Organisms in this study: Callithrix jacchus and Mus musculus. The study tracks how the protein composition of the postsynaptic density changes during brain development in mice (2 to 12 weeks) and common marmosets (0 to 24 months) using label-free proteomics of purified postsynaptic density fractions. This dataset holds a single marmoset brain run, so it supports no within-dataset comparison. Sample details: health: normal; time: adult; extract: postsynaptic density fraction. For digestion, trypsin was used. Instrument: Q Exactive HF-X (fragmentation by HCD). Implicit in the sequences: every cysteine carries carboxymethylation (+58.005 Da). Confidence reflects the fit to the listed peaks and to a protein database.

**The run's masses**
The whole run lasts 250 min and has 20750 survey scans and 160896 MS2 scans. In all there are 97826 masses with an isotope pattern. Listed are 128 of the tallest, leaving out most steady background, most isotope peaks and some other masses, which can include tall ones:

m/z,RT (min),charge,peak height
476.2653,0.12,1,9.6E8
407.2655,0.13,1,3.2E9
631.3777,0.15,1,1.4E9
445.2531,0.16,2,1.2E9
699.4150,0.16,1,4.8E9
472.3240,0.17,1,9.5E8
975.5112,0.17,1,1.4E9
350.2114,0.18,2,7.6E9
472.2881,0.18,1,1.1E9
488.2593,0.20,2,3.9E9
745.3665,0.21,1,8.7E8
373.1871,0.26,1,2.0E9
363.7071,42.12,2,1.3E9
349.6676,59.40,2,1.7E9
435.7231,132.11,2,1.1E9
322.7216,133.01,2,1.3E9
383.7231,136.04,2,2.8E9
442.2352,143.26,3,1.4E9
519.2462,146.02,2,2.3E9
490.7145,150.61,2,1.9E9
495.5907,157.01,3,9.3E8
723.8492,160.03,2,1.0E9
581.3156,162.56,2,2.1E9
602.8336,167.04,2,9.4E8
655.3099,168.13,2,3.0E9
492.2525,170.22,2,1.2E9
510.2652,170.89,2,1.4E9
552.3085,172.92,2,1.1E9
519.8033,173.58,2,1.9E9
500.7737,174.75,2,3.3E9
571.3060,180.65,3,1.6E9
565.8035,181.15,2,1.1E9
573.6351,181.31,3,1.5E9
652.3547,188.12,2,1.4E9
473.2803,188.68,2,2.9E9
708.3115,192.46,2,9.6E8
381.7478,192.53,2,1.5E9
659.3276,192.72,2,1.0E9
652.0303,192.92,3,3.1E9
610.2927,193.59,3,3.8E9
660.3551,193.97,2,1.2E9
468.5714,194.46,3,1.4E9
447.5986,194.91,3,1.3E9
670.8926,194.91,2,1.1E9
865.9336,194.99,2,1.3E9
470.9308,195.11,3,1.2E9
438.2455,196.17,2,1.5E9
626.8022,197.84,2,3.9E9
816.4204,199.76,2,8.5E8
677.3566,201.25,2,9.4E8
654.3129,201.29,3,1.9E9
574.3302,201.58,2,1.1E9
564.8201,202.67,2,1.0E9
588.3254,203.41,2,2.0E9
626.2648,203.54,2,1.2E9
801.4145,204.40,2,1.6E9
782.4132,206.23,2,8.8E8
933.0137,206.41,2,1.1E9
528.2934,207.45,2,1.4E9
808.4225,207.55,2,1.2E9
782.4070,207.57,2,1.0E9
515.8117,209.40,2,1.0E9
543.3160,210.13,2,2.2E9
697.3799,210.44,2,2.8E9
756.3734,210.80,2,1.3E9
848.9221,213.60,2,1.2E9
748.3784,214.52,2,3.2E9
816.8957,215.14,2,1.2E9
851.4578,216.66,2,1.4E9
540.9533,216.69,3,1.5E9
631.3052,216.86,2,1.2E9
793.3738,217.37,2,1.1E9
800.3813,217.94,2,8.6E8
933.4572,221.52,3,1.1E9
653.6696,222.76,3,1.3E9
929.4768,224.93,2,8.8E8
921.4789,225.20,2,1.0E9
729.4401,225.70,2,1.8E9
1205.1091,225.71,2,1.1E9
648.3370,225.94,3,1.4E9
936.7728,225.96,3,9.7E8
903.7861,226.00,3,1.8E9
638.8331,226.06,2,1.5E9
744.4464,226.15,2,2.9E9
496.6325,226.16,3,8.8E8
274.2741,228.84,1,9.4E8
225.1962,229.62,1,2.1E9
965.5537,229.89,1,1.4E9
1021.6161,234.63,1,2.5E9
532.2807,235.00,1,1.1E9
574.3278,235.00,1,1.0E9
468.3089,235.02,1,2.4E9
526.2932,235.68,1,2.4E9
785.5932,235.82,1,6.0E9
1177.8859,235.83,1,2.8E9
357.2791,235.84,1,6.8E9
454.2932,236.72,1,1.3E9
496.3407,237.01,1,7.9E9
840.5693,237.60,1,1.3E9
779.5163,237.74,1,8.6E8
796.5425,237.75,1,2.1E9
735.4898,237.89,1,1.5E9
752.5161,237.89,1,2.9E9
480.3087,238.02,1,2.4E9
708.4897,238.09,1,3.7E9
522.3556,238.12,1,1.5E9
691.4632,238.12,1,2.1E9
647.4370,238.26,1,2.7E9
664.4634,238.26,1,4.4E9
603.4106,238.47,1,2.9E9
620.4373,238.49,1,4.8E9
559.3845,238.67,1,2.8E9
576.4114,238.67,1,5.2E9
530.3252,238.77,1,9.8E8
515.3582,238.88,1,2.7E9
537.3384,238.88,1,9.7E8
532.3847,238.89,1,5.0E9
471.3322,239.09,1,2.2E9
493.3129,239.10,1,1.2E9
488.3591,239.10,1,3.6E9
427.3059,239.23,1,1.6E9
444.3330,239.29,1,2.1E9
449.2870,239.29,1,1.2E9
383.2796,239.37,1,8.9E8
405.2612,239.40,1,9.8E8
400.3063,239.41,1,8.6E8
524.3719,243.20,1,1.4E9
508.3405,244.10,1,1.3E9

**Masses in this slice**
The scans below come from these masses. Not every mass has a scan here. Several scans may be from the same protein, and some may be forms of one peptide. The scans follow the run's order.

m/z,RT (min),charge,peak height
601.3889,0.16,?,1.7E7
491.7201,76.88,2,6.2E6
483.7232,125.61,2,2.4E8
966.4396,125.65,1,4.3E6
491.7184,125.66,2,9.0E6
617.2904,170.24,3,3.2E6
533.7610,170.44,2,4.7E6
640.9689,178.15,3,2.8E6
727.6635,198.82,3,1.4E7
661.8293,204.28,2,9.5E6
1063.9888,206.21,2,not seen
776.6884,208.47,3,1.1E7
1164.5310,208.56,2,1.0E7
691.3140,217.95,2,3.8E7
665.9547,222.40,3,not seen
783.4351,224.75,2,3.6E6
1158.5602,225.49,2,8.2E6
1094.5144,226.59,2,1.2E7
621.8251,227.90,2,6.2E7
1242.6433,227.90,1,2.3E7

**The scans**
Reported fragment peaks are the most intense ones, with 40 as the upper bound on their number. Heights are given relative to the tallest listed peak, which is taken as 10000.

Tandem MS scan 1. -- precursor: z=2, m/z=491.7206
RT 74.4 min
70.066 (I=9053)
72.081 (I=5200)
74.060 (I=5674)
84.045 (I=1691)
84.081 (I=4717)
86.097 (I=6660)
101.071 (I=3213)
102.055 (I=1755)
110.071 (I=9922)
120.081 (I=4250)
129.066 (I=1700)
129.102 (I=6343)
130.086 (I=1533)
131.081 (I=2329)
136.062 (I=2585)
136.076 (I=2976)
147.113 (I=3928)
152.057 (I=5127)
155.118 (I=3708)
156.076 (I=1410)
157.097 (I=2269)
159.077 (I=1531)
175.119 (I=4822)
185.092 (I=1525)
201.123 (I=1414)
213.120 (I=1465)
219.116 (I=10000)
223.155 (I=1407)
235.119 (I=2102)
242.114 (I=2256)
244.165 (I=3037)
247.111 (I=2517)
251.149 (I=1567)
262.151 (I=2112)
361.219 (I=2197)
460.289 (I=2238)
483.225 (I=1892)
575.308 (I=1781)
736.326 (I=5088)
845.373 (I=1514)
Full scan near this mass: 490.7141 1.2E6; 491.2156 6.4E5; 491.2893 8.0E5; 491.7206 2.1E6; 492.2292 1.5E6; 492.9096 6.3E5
Proposed sequence: M[Oxidation]VCDVVSR - very high, 99%
Assignments: 175.119 [y1]; 262.151 [y2]; 361.219 [y3]; 460.289 [y4]; 575.308 [y5]; 736.326 [y6]; 247.111 [b2]; 219.116 [a2]; 72.081 [imm V]

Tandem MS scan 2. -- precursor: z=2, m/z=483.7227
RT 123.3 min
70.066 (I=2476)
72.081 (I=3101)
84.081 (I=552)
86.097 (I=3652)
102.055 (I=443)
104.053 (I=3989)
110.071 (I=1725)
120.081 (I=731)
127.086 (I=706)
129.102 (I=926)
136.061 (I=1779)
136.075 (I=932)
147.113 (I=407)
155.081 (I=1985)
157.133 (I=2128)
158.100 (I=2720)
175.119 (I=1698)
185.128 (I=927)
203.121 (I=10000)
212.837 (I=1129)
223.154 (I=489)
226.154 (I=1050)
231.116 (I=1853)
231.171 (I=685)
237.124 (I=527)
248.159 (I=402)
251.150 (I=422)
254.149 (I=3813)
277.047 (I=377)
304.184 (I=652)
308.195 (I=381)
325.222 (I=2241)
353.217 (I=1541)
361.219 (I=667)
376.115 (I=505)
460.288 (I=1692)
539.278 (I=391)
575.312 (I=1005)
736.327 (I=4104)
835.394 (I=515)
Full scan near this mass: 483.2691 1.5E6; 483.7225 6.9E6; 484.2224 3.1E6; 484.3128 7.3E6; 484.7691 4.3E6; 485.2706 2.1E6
Against scan 1, the neutral mass is about 16.00 Da lighter. The peaks in common include scan 1's y1, y3, y4, y5 and y6. Shifted by that mass: scan 1's b2 to 231.116.
Proposed sequence: MVCDVVSR - very high, 99%
Assignments: 175.119 [y1]; 361.219 [y3]; 460.288 [y4]; 575.312 [y5]; 736.327 [y6]; 835.394 [y7]; 231.116 [b2]; 203.121 [a2]; 277.047 [CD internal]; 376.115 [VCD internal]; 72.081 [imm V]; 104.053 [imm M]

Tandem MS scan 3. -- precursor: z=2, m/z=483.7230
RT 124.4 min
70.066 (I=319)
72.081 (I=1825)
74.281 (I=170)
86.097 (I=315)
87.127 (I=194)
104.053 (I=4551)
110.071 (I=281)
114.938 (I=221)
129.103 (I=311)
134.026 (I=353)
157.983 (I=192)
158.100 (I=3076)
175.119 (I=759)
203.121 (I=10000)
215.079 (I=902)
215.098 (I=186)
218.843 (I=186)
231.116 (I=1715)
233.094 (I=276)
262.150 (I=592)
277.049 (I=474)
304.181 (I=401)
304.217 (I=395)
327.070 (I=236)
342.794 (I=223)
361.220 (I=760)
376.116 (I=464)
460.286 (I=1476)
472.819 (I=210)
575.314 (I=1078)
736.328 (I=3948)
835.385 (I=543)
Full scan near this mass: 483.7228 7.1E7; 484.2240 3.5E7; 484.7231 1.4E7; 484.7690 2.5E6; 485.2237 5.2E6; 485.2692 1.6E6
Same precursor as scan 2. The peaks in common include scan 2's b2, y1, y3, y4, y5, y6 and y7.
Proposed sequence: MVCDVVSR - very high, 99%
Assignments: 175.119 [y1]; 262.150 [y2]; 361.220 [y3]; 460.286 [y4]; 575.314 [y5]; 736.328 [y6]; 835.385 [y7]; 231.116 [b2]; 203.121 [a2]; 277.049 [CD internal]; 376.116 [VCD internal]; 72.081 [imm V]; 104.053 [imm M]

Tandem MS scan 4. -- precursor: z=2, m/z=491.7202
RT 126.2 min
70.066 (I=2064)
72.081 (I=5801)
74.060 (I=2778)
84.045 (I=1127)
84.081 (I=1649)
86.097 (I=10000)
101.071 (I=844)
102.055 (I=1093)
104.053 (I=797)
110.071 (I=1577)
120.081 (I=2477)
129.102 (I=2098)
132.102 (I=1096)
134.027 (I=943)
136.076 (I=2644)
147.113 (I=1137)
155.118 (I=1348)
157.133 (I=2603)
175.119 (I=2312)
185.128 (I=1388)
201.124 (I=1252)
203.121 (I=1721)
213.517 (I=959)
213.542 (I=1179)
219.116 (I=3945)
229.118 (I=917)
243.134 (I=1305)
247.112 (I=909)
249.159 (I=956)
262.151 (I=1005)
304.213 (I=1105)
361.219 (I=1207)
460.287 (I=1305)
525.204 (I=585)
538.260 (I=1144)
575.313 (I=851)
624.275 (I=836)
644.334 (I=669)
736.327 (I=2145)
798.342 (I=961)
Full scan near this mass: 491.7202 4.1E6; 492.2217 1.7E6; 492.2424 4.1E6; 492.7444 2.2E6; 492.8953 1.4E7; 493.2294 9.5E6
The same precursor as scan 1, but 52 min later. Recurring here: that scan's b2, y1, y2, y3, y4, y5 and y6.
Proposed sequence: M[Oxidation]VCDVVSR - very high, 99%
Assignments: 175.119 [y1]; 262.151 [y2]; 361.219 [y3]; 460.287 [y4]; 575.313 [y5]; 736.327 [y6]; 247.112 [b2]; 219.116 [a2]; 72.081 [imm V]; 104.053 [imm M]

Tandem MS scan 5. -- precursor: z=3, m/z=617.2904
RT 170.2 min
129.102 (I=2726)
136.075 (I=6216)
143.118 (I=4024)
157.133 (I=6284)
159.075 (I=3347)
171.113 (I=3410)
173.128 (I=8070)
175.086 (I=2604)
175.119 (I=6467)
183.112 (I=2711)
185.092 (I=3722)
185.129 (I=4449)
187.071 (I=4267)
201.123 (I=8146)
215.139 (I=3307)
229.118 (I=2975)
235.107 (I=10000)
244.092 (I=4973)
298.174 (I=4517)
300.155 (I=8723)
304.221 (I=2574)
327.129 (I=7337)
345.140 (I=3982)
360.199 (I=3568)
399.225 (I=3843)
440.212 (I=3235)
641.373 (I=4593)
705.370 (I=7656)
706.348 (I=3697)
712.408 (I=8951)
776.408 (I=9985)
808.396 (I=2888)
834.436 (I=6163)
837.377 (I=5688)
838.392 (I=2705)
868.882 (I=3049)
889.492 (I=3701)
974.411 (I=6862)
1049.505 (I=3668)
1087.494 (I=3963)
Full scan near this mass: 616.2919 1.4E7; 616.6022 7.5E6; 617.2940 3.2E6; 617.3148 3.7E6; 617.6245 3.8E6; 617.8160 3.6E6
Proposed sequence: LSGYDQVLHEDETTSR - high, 85%
Assignments: 175.119 [y1]; 974.411 [y8]; 1087.494 [y9]; 868.882 [y15(2+)]; 201.123 [b2]; 183.112 [b2-H2O]; 173.128 [a2]; 136.075 [imm Y]

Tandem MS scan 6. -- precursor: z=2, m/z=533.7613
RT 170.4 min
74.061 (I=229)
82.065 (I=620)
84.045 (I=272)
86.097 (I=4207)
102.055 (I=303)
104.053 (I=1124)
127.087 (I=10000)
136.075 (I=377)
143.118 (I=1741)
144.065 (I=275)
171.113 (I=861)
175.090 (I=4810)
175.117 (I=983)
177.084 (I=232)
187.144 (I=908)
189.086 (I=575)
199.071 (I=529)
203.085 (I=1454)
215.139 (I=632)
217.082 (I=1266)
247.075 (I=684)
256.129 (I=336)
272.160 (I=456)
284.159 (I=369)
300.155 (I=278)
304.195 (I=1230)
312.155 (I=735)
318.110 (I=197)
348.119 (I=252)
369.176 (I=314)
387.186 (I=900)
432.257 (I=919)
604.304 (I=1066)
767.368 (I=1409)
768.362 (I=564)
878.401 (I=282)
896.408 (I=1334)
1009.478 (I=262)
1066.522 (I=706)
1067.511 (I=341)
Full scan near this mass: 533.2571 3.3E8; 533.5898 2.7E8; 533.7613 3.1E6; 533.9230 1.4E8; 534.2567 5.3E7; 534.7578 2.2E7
Proposed sequence: GIEYGDKER - very high, 99%
Assignments: 175.117 [y1]; 432.257 [y3]; 604.304 [y5]; 767.368 [y6]; 896.408 [y7]; 171.113 [b2]; 300.155 [b3]; 878.401 [y7-H2O]; 143.118 [a2]; 272.160 [a3]; 1066.522 [precursor]; 84.045 [imm E-H2O]; 86.097 [imm L/I]; 102.055 [imm E]; 136.075 [imm Y]

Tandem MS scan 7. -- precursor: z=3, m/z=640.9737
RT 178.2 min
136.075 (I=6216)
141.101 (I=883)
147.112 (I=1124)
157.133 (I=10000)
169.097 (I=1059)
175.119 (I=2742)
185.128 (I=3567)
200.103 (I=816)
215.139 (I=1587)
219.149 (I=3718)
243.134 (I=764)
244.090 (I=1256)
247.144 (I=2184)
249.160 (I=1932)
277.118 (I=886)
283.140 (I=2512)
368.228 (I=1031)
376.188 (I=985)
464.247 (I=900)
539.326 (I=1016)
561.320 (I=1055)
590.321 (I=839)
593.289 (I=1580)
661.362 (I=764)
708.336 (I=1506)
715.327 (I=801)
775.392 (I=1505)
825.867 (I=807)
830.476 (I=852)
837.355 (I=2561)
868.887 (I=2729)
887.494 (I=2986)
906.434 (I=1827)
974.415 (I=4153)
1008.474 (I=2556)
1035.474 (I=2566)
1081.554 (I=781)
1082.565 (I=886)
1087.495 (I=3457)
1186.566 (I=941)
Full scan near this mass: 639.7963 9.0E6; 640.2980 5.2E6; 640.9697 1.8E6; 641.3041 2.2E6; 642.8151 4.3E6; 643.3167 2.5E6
Against scan 5, this peptide measures about 71.05 Da heavier. Recurring here: that scan's y1, y8, y9 and y15(2+).
Proposed sequence: ALSGYDQVLHEDETTSR - very high, 99%
Assignments: 175.119 [y1]; 464.247 [y4]; 593.289 [y5]; 837.355 [y7]; 974.415 [y8]; 1087.495 [y9]; 1186.566 [y10]; 715.327 [y12(2+)]; 868.887 [y15(2+)]; 185.128 [b2]; 157.133 [a2]; 244.090 [DQ internal]; 136.075 [imm Y]

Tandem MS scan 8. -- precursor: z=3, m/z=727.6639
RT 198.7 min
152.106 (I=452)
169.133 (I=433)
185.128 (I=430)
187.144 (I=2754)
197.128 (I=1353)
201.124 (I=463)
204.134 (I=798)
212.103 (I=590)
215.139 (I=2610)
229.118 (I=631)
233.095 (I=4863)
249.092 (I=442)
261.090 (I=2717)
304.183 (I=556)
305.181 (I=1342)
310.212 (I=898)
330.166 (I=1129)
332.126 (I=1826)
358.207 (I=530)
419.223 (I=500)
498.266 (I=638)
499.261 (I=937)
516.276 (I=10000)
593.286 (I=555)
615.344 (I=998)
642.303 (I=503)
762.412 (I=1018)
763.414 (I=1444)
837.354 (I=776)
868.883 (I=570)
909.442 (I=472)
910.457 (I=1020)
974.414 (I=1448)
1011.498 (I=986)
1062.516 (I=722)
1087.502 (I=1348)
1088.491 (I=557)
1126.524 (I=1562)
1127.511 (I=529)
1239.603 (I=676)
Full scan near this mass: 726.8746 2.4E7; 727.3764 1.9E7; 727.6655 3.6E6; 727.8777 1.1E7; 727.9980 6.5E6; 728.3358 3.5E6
Compared with scan 7, the neutral mass is about 260.07 Da heavier. Recurring here: scan 7's y5, y7, y8, y9 and y15(2+).
Proposed sequence: CVALSGYDQVLHEDETTSR - high, 90%
Assignments: 593.286 [y5]; 837.354 [y7]; 974.414 [y8]; 1087.502 [y9]; 868.883 [y15(2+)]; 261.090 [b2]; 332.126 [b3]; 233.095 [a2]

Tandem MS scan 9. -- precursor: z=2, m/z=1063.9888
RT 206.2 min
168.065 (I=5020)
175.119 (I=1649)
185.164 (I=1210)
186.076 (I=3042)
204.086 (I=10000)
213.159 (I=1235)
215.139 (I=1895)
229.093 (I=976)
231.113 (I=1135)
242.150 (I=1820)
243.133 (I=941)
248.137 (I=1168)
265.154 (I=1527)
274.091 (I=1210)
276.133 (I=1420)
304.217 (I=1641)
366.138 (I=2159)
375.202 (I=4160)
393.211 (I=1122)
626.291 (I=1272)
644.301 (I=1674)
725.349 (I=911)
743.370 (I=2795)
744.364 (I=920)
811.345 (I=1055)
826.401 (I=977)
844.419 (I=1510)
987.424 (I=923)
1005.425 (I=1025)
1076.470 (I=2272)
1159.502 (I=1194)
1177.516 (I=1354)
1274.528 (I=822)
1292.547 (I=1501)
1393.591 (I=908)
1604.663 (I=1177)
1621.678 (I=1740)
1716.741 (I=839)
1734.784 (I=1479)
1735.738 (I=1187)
Proposed sequence: EIYTHVTCATDTNNIQFV - very high, 99%
Assignments: 265.154 [y2]; 393.211 [y3]; 243.133 [b2]; 644.301 [b5]; 743.370 [b6]; 844.419 [b7]; 1005.425 [b8]; 1076.470 [b9]; 1177.516 [b10]; 1292.547 [b11]; 1393.591 [b12]; 1621.678 [b14]; 811.345 [b14(2+)]; 375.202 [y3-H2O]; 626.291 [b5-H2O]; 826.401 [b7-H2O]; 987.424 [b8-H2O]; 1159.502 [b10-H2O]; 1274.528 [b11-H2O]; 1604.663 [b14-NH3]; 1716.741 [b15-H2O]; 215.139 [a2]; 229.093 [NN internal]; 242.150 [IQ internal]; 248.137 [QF-CO internal]; 276.133 [QF internal]

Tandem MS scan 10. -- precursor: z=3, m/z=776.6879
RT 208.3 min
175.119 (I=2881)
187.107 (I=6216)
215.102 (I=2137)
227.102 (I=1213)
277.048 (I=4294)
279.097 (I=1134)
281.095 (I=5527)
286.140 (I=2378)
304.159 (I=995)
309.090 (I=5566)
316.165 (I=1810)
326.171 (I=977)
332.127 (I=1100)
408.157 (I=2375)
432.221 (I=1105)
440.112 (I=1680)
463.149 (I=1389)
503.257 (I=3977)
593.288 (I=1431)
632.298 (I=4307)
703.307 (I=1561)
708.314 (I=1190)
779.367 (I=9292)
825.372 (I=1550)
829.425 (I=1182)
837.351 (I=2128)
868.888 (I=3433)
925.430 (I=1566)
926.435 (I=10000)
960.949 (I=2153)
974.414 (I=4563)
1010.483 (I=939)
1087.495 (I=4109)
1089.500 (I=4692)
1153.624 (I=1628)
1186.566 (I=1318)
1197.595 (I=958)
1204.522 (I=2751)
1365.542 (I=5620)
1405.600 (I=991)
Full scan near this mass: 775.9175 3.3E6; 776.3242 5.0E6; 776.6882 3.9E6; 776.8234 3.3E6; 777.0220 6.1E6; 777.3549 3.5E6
Relative to scan 8, the neutral mass is about 147.07 Da heavier. The peaks in common include scan 8's y5, y7, y8, y9 and y15(2+). Moved by the same mass: scan 8's b2 to 408.157 (b3 here).
Proposed sequence: FCVALSGYDQVLHEDETTSR - very high, 99%
Assignments: 175.119 [y1]; 593.288 [y5]; 708.314 [y6]; 837.351 [y7]; 974.414 [y8]; 1087.495 [y9]; 1186.566 [y10]; 825.372 [y14(2+)]; 868.888 [y15(2+)]; 925.430 [y16(2+)]; 960.949 [y17(2+)]; 1010.483 [y18(2+)]; 309.090 [b2]; 408.157 [b3]; 281.095 [a2]; 332.127 [CVA internal]

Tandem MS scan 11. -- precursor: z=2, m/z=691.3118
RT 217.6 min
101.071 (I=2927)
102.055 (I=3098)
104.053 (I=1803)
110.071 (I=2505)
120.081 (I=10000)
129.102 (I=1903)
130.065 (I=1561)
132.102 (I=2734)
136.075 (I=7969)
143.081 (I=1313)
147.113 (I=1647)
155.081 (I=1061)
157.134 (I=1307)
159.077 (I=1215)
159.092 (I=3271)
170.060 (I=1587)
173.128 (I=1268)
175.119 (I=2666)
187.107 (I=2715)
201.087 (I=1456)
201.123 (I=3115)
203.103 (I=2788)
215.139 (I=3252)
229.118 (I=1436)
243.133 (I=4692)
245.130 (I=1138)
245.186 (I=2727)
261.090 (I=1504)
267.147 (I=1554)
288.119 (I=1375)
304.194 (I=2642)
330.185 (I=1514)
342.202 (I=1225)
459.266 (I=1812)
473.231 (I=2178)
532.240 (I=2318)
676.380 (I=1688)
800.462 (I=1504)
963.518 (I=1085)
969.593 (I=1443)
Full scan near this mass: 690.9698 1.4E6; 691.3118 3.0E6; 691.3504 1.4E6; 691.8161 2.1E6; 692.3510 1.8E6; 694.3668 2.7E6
Proposed sequence: MEDTEPFSAELL - low, 50%
Assignments: 132.102 [y1]; 245.186 [y2]; 261.090 [b2]; 102.055 [imm E]; 104.053 [imm M]; 120.081 [imm F]

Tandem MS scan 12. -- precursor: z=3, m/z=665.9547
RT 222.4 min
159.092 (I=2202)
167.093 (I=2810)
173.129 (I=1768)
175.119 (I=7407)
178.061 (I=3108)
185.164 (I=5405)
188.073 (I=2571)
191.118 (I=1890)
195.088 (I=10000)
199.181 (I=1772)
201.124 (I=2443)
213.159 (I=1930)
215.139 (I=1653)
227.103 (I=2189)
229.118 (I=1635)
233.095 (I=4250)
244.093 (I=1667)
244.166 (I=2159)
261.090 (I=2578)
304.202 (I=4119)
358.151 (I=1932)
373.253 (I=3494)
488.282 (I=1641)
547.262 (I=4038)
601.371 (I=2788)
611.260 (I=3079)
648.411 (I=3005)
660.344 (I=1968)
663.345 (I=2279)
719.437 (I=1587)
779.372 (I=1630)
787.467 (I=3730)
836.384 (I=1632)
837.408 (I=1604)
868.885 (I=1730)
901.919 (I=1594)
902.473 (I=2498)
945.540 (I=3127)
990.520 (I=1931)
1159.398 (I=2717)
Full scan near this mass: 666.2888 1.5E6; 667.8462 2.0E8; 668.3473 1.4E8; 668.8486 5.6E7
Proposed sequence: unassigned

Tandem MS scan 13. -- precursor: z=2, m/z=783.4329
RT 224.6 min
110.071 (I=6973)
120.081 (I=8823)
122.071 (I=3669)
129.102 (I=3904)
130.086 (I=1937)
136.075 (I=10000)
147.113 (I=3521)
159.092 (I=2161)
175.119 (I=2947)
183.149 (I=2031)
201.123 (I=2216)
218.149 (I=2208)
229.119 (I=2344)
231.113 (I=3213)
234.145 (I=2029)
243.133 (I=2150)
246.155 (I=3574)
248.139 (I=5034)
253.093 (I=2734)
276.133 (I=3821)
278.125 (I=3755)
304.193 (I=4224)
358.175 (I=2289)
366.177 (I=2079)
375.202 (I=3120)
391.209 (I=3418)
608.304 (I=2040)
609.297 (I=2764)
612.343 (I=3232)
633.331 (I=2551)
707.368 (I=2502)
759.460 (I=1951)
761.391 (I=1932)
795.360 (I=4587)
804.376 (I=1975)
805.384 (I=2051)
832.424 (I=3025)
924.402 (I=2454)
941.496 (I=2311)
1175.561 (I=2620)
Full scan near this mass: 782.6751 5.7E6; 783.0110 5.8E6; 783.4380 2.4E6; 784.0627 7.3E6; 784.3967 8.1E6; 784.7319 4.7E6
Proposed sequence: QFVFDAVTDVIIAK - moderate, 80%
Assignments: 147.113 [y1]; 218.149 [y2]; 759.460 [y7]; 276.133 [b2]; 375.202 [b3]; 129.102 [y1-H2O]; 130.086 [y1-NH3]; 201.123 [y2-NH3]; 358.175 [b3-NH3]; 248.139 [a2]; 120.081 [imm F]

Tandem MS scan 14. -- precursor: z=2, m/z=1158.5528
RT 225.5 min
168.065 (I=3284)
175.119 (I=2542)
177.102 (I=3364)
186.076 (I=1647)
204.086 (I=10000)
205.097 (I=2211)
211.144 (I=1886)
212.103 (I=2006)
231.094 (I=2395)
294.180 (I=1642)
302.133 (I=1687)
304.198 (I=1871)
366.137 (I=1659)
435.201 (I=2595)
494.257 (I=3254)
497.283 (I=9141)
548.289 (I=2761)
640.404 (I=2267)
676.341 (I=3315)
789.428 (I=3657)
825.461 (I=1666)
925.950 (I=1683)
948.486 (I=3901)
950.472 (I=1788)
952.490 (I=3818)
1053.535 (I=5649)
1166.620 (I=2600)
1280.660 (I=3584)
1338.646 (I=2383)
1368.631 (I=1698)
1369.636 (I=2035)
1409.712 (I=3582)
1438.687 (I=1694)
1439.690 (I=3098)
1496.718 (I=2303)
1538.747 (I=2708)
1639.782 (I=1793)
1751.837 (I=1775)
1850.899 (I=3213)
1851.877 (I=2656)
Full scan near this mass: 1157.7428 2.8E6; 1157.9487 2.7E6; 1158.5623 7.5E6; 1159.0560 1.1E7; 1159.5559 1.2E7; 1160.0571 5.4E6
Proposed sequence: KSPLTICFPEYTGPSAFTEAV - low, 60%
Assignments: 1368.631 [y13]; 640.404 [b6]; 948.486 [b8]; 1438.687 [b12]; 1369.636 [y13 13C]

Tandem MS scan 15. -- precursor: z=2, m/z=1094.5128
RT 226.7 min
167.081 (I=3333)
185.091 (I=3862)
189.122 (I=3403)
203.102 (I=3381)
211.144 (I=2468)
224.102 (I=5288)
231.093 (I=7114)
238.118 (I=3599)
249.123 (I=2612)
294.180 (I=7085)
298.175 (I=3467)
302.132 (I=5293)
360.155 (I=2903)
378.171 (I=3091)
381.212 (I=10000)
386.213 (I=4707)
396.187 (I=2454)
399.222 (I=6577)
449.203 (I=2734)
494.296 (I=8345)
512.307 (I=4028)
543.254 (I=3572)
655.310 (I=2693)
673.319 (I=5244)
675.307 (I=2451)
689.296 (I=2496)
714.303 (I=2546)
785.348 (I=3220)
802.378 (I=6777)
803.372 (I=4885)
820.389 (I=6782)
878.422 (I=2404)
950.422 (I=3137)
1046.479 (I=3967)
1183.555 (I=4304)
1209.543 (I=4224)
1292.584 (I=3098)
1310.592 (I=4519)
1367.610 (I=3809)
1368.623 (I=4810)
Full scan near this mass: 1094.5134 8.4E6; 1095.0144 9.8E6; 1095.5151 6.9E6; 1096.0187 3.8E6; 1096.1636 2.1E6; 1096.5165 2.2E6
Proposed sequence: SPLTICFPEYTGPSAFTEAV - very high, 99%
Assignments: 189.122 [y2]; 878.422 [y9]; 1368.623 [y13]; 185.091 [b2]; 298.175 [b3]; 399.222 [b4]; 512.307 [b5]; 673.319 [b6]; 820.389 [b7]; 1046.479 [b9]; 1209.543 [b10]; 1310.592 [b11]; 1367.610 [b12]; 167.081 [b2-H2O]; 381.212 [b4-H2O]; 494.296 [b5-H2O]; 655.310 [b6-H2O]; 802.378 [b7-H2O]; 1292.584 [b11-H2O]; 211.144 [PL internal]; 249.123 [FT internal]; 302.132 [TEA internal]; 449.203 [AFTE internal]

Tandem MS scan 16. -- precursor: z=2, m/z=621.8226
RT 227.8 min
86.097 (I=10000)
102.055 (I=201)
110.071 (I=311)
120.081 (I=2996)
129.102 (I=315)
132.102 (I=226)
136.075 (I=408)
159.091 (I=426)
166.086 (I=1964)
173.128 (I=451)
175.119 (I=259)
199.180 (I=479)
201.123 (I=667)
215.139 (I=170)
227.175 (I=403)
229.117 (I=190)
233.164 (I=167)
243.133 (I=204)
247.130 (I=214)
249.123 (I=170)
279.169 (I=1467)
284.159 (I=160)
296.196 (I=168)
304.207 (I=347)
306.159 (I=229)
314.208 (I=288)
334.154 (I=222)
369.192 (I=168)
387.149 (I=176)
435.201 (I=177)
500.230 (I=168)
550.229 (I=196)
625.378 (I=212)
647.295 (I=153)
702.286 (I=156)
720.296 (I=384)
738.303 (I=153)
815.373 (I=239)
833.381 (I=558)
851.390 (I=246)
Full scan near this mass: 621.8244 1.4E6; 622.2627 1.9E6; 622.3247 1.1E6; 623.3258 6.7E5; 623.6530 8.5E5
Proposed sequence: WFTDTSIILF - very high, 99%
Assignments: 166.086 [y1]; 279.169 [y2]; 334.154 [b2]; 435.201 [b3]; 550.229 [b4]; 738.303 [b6]; 851.390 [b7]; 720.296 [b6-H2O]; 833.381 [b7-H2O]; 306.159 [a2]; 173.128 [SI-CO internal]; 199.180 [II-CO internal]; 201.123 [SI internal]; 227.175 [II internal]; 249.123 [FT internal]; 296.196 [SII-H2O internal]; 314.208 [SII internal]; 86.097 [imm L/I]; 120.081 [imm F]; 159.091 [imm W]

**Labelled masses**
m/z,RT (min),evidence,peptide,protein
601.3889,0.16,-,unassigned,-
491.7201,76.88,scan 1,M[Oxidation]VCDVVSR,GNAO1
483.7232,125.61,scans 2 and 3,MVCDVVSR,GNAO1
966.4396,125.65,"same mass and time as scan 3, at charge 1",MVCDVVSR,GNAO1
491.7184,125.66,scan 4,M[Oxidation]VCDVVSR,GNAO1
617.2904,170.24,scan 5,LSGYDQVLHEDETTSR,a variant or close relative of GNAO1
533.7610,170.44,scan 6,GIEYGDKER,GNAO1
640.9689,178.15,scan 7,ALSGYDQVLHEDETTSR,a variant or close relative of GNAO1
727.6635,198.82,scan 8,CVALSGYDQVLHEDETTSR,a variant or close relative of GNAO1
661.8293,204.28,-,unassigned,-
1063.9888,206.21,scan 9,EIYTHVTCATDTNNIQFV,a variant or close relative of GNAO1
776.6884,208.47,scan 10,FCVALSGYDQVLHEDETTSR,a variant or close relative of GNAO1
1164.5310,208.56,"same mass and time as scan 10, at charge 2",FCVALSGYDQVLHEDETTSR,a variant or close relative of GNAO1
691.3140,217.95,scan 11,MEDTEPFSAELL (uncertain),"GNAO1, if the peptide is right"
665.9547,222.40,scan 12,unassigned,-
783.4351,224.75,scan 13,QFVFDAVTDVIIAK (uncertain),"a variant or close relative of GNAO1, if the peptide is right"
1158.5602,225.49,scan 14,KSPLTICFPEYTGPSAFTEAV (uncertain),"a variant or close relative of GNAO1, if the peptide is right"
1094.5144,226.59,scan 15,SPLTICFPEYTGPSAFTEAV,a variant or close relative of GNAO1
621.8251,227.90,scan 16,WFTDTSIILF,a variant or close relative of GNAO1
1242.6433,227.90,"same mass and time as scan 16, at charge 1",WFTDTSIILF,a variant or close relative of GNAO1

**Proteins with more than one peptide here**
- Scans 1, 2, 3, 4, 5, 6, 7, 8, 9, 10, 15 and 16: 9 peptides of Guanine nucleotide-binding protein G(o) subunit alpha (GNAO1, A0A2R8P4V7) or of its close relatives. Scans 11, 13 and 14 may belong here too.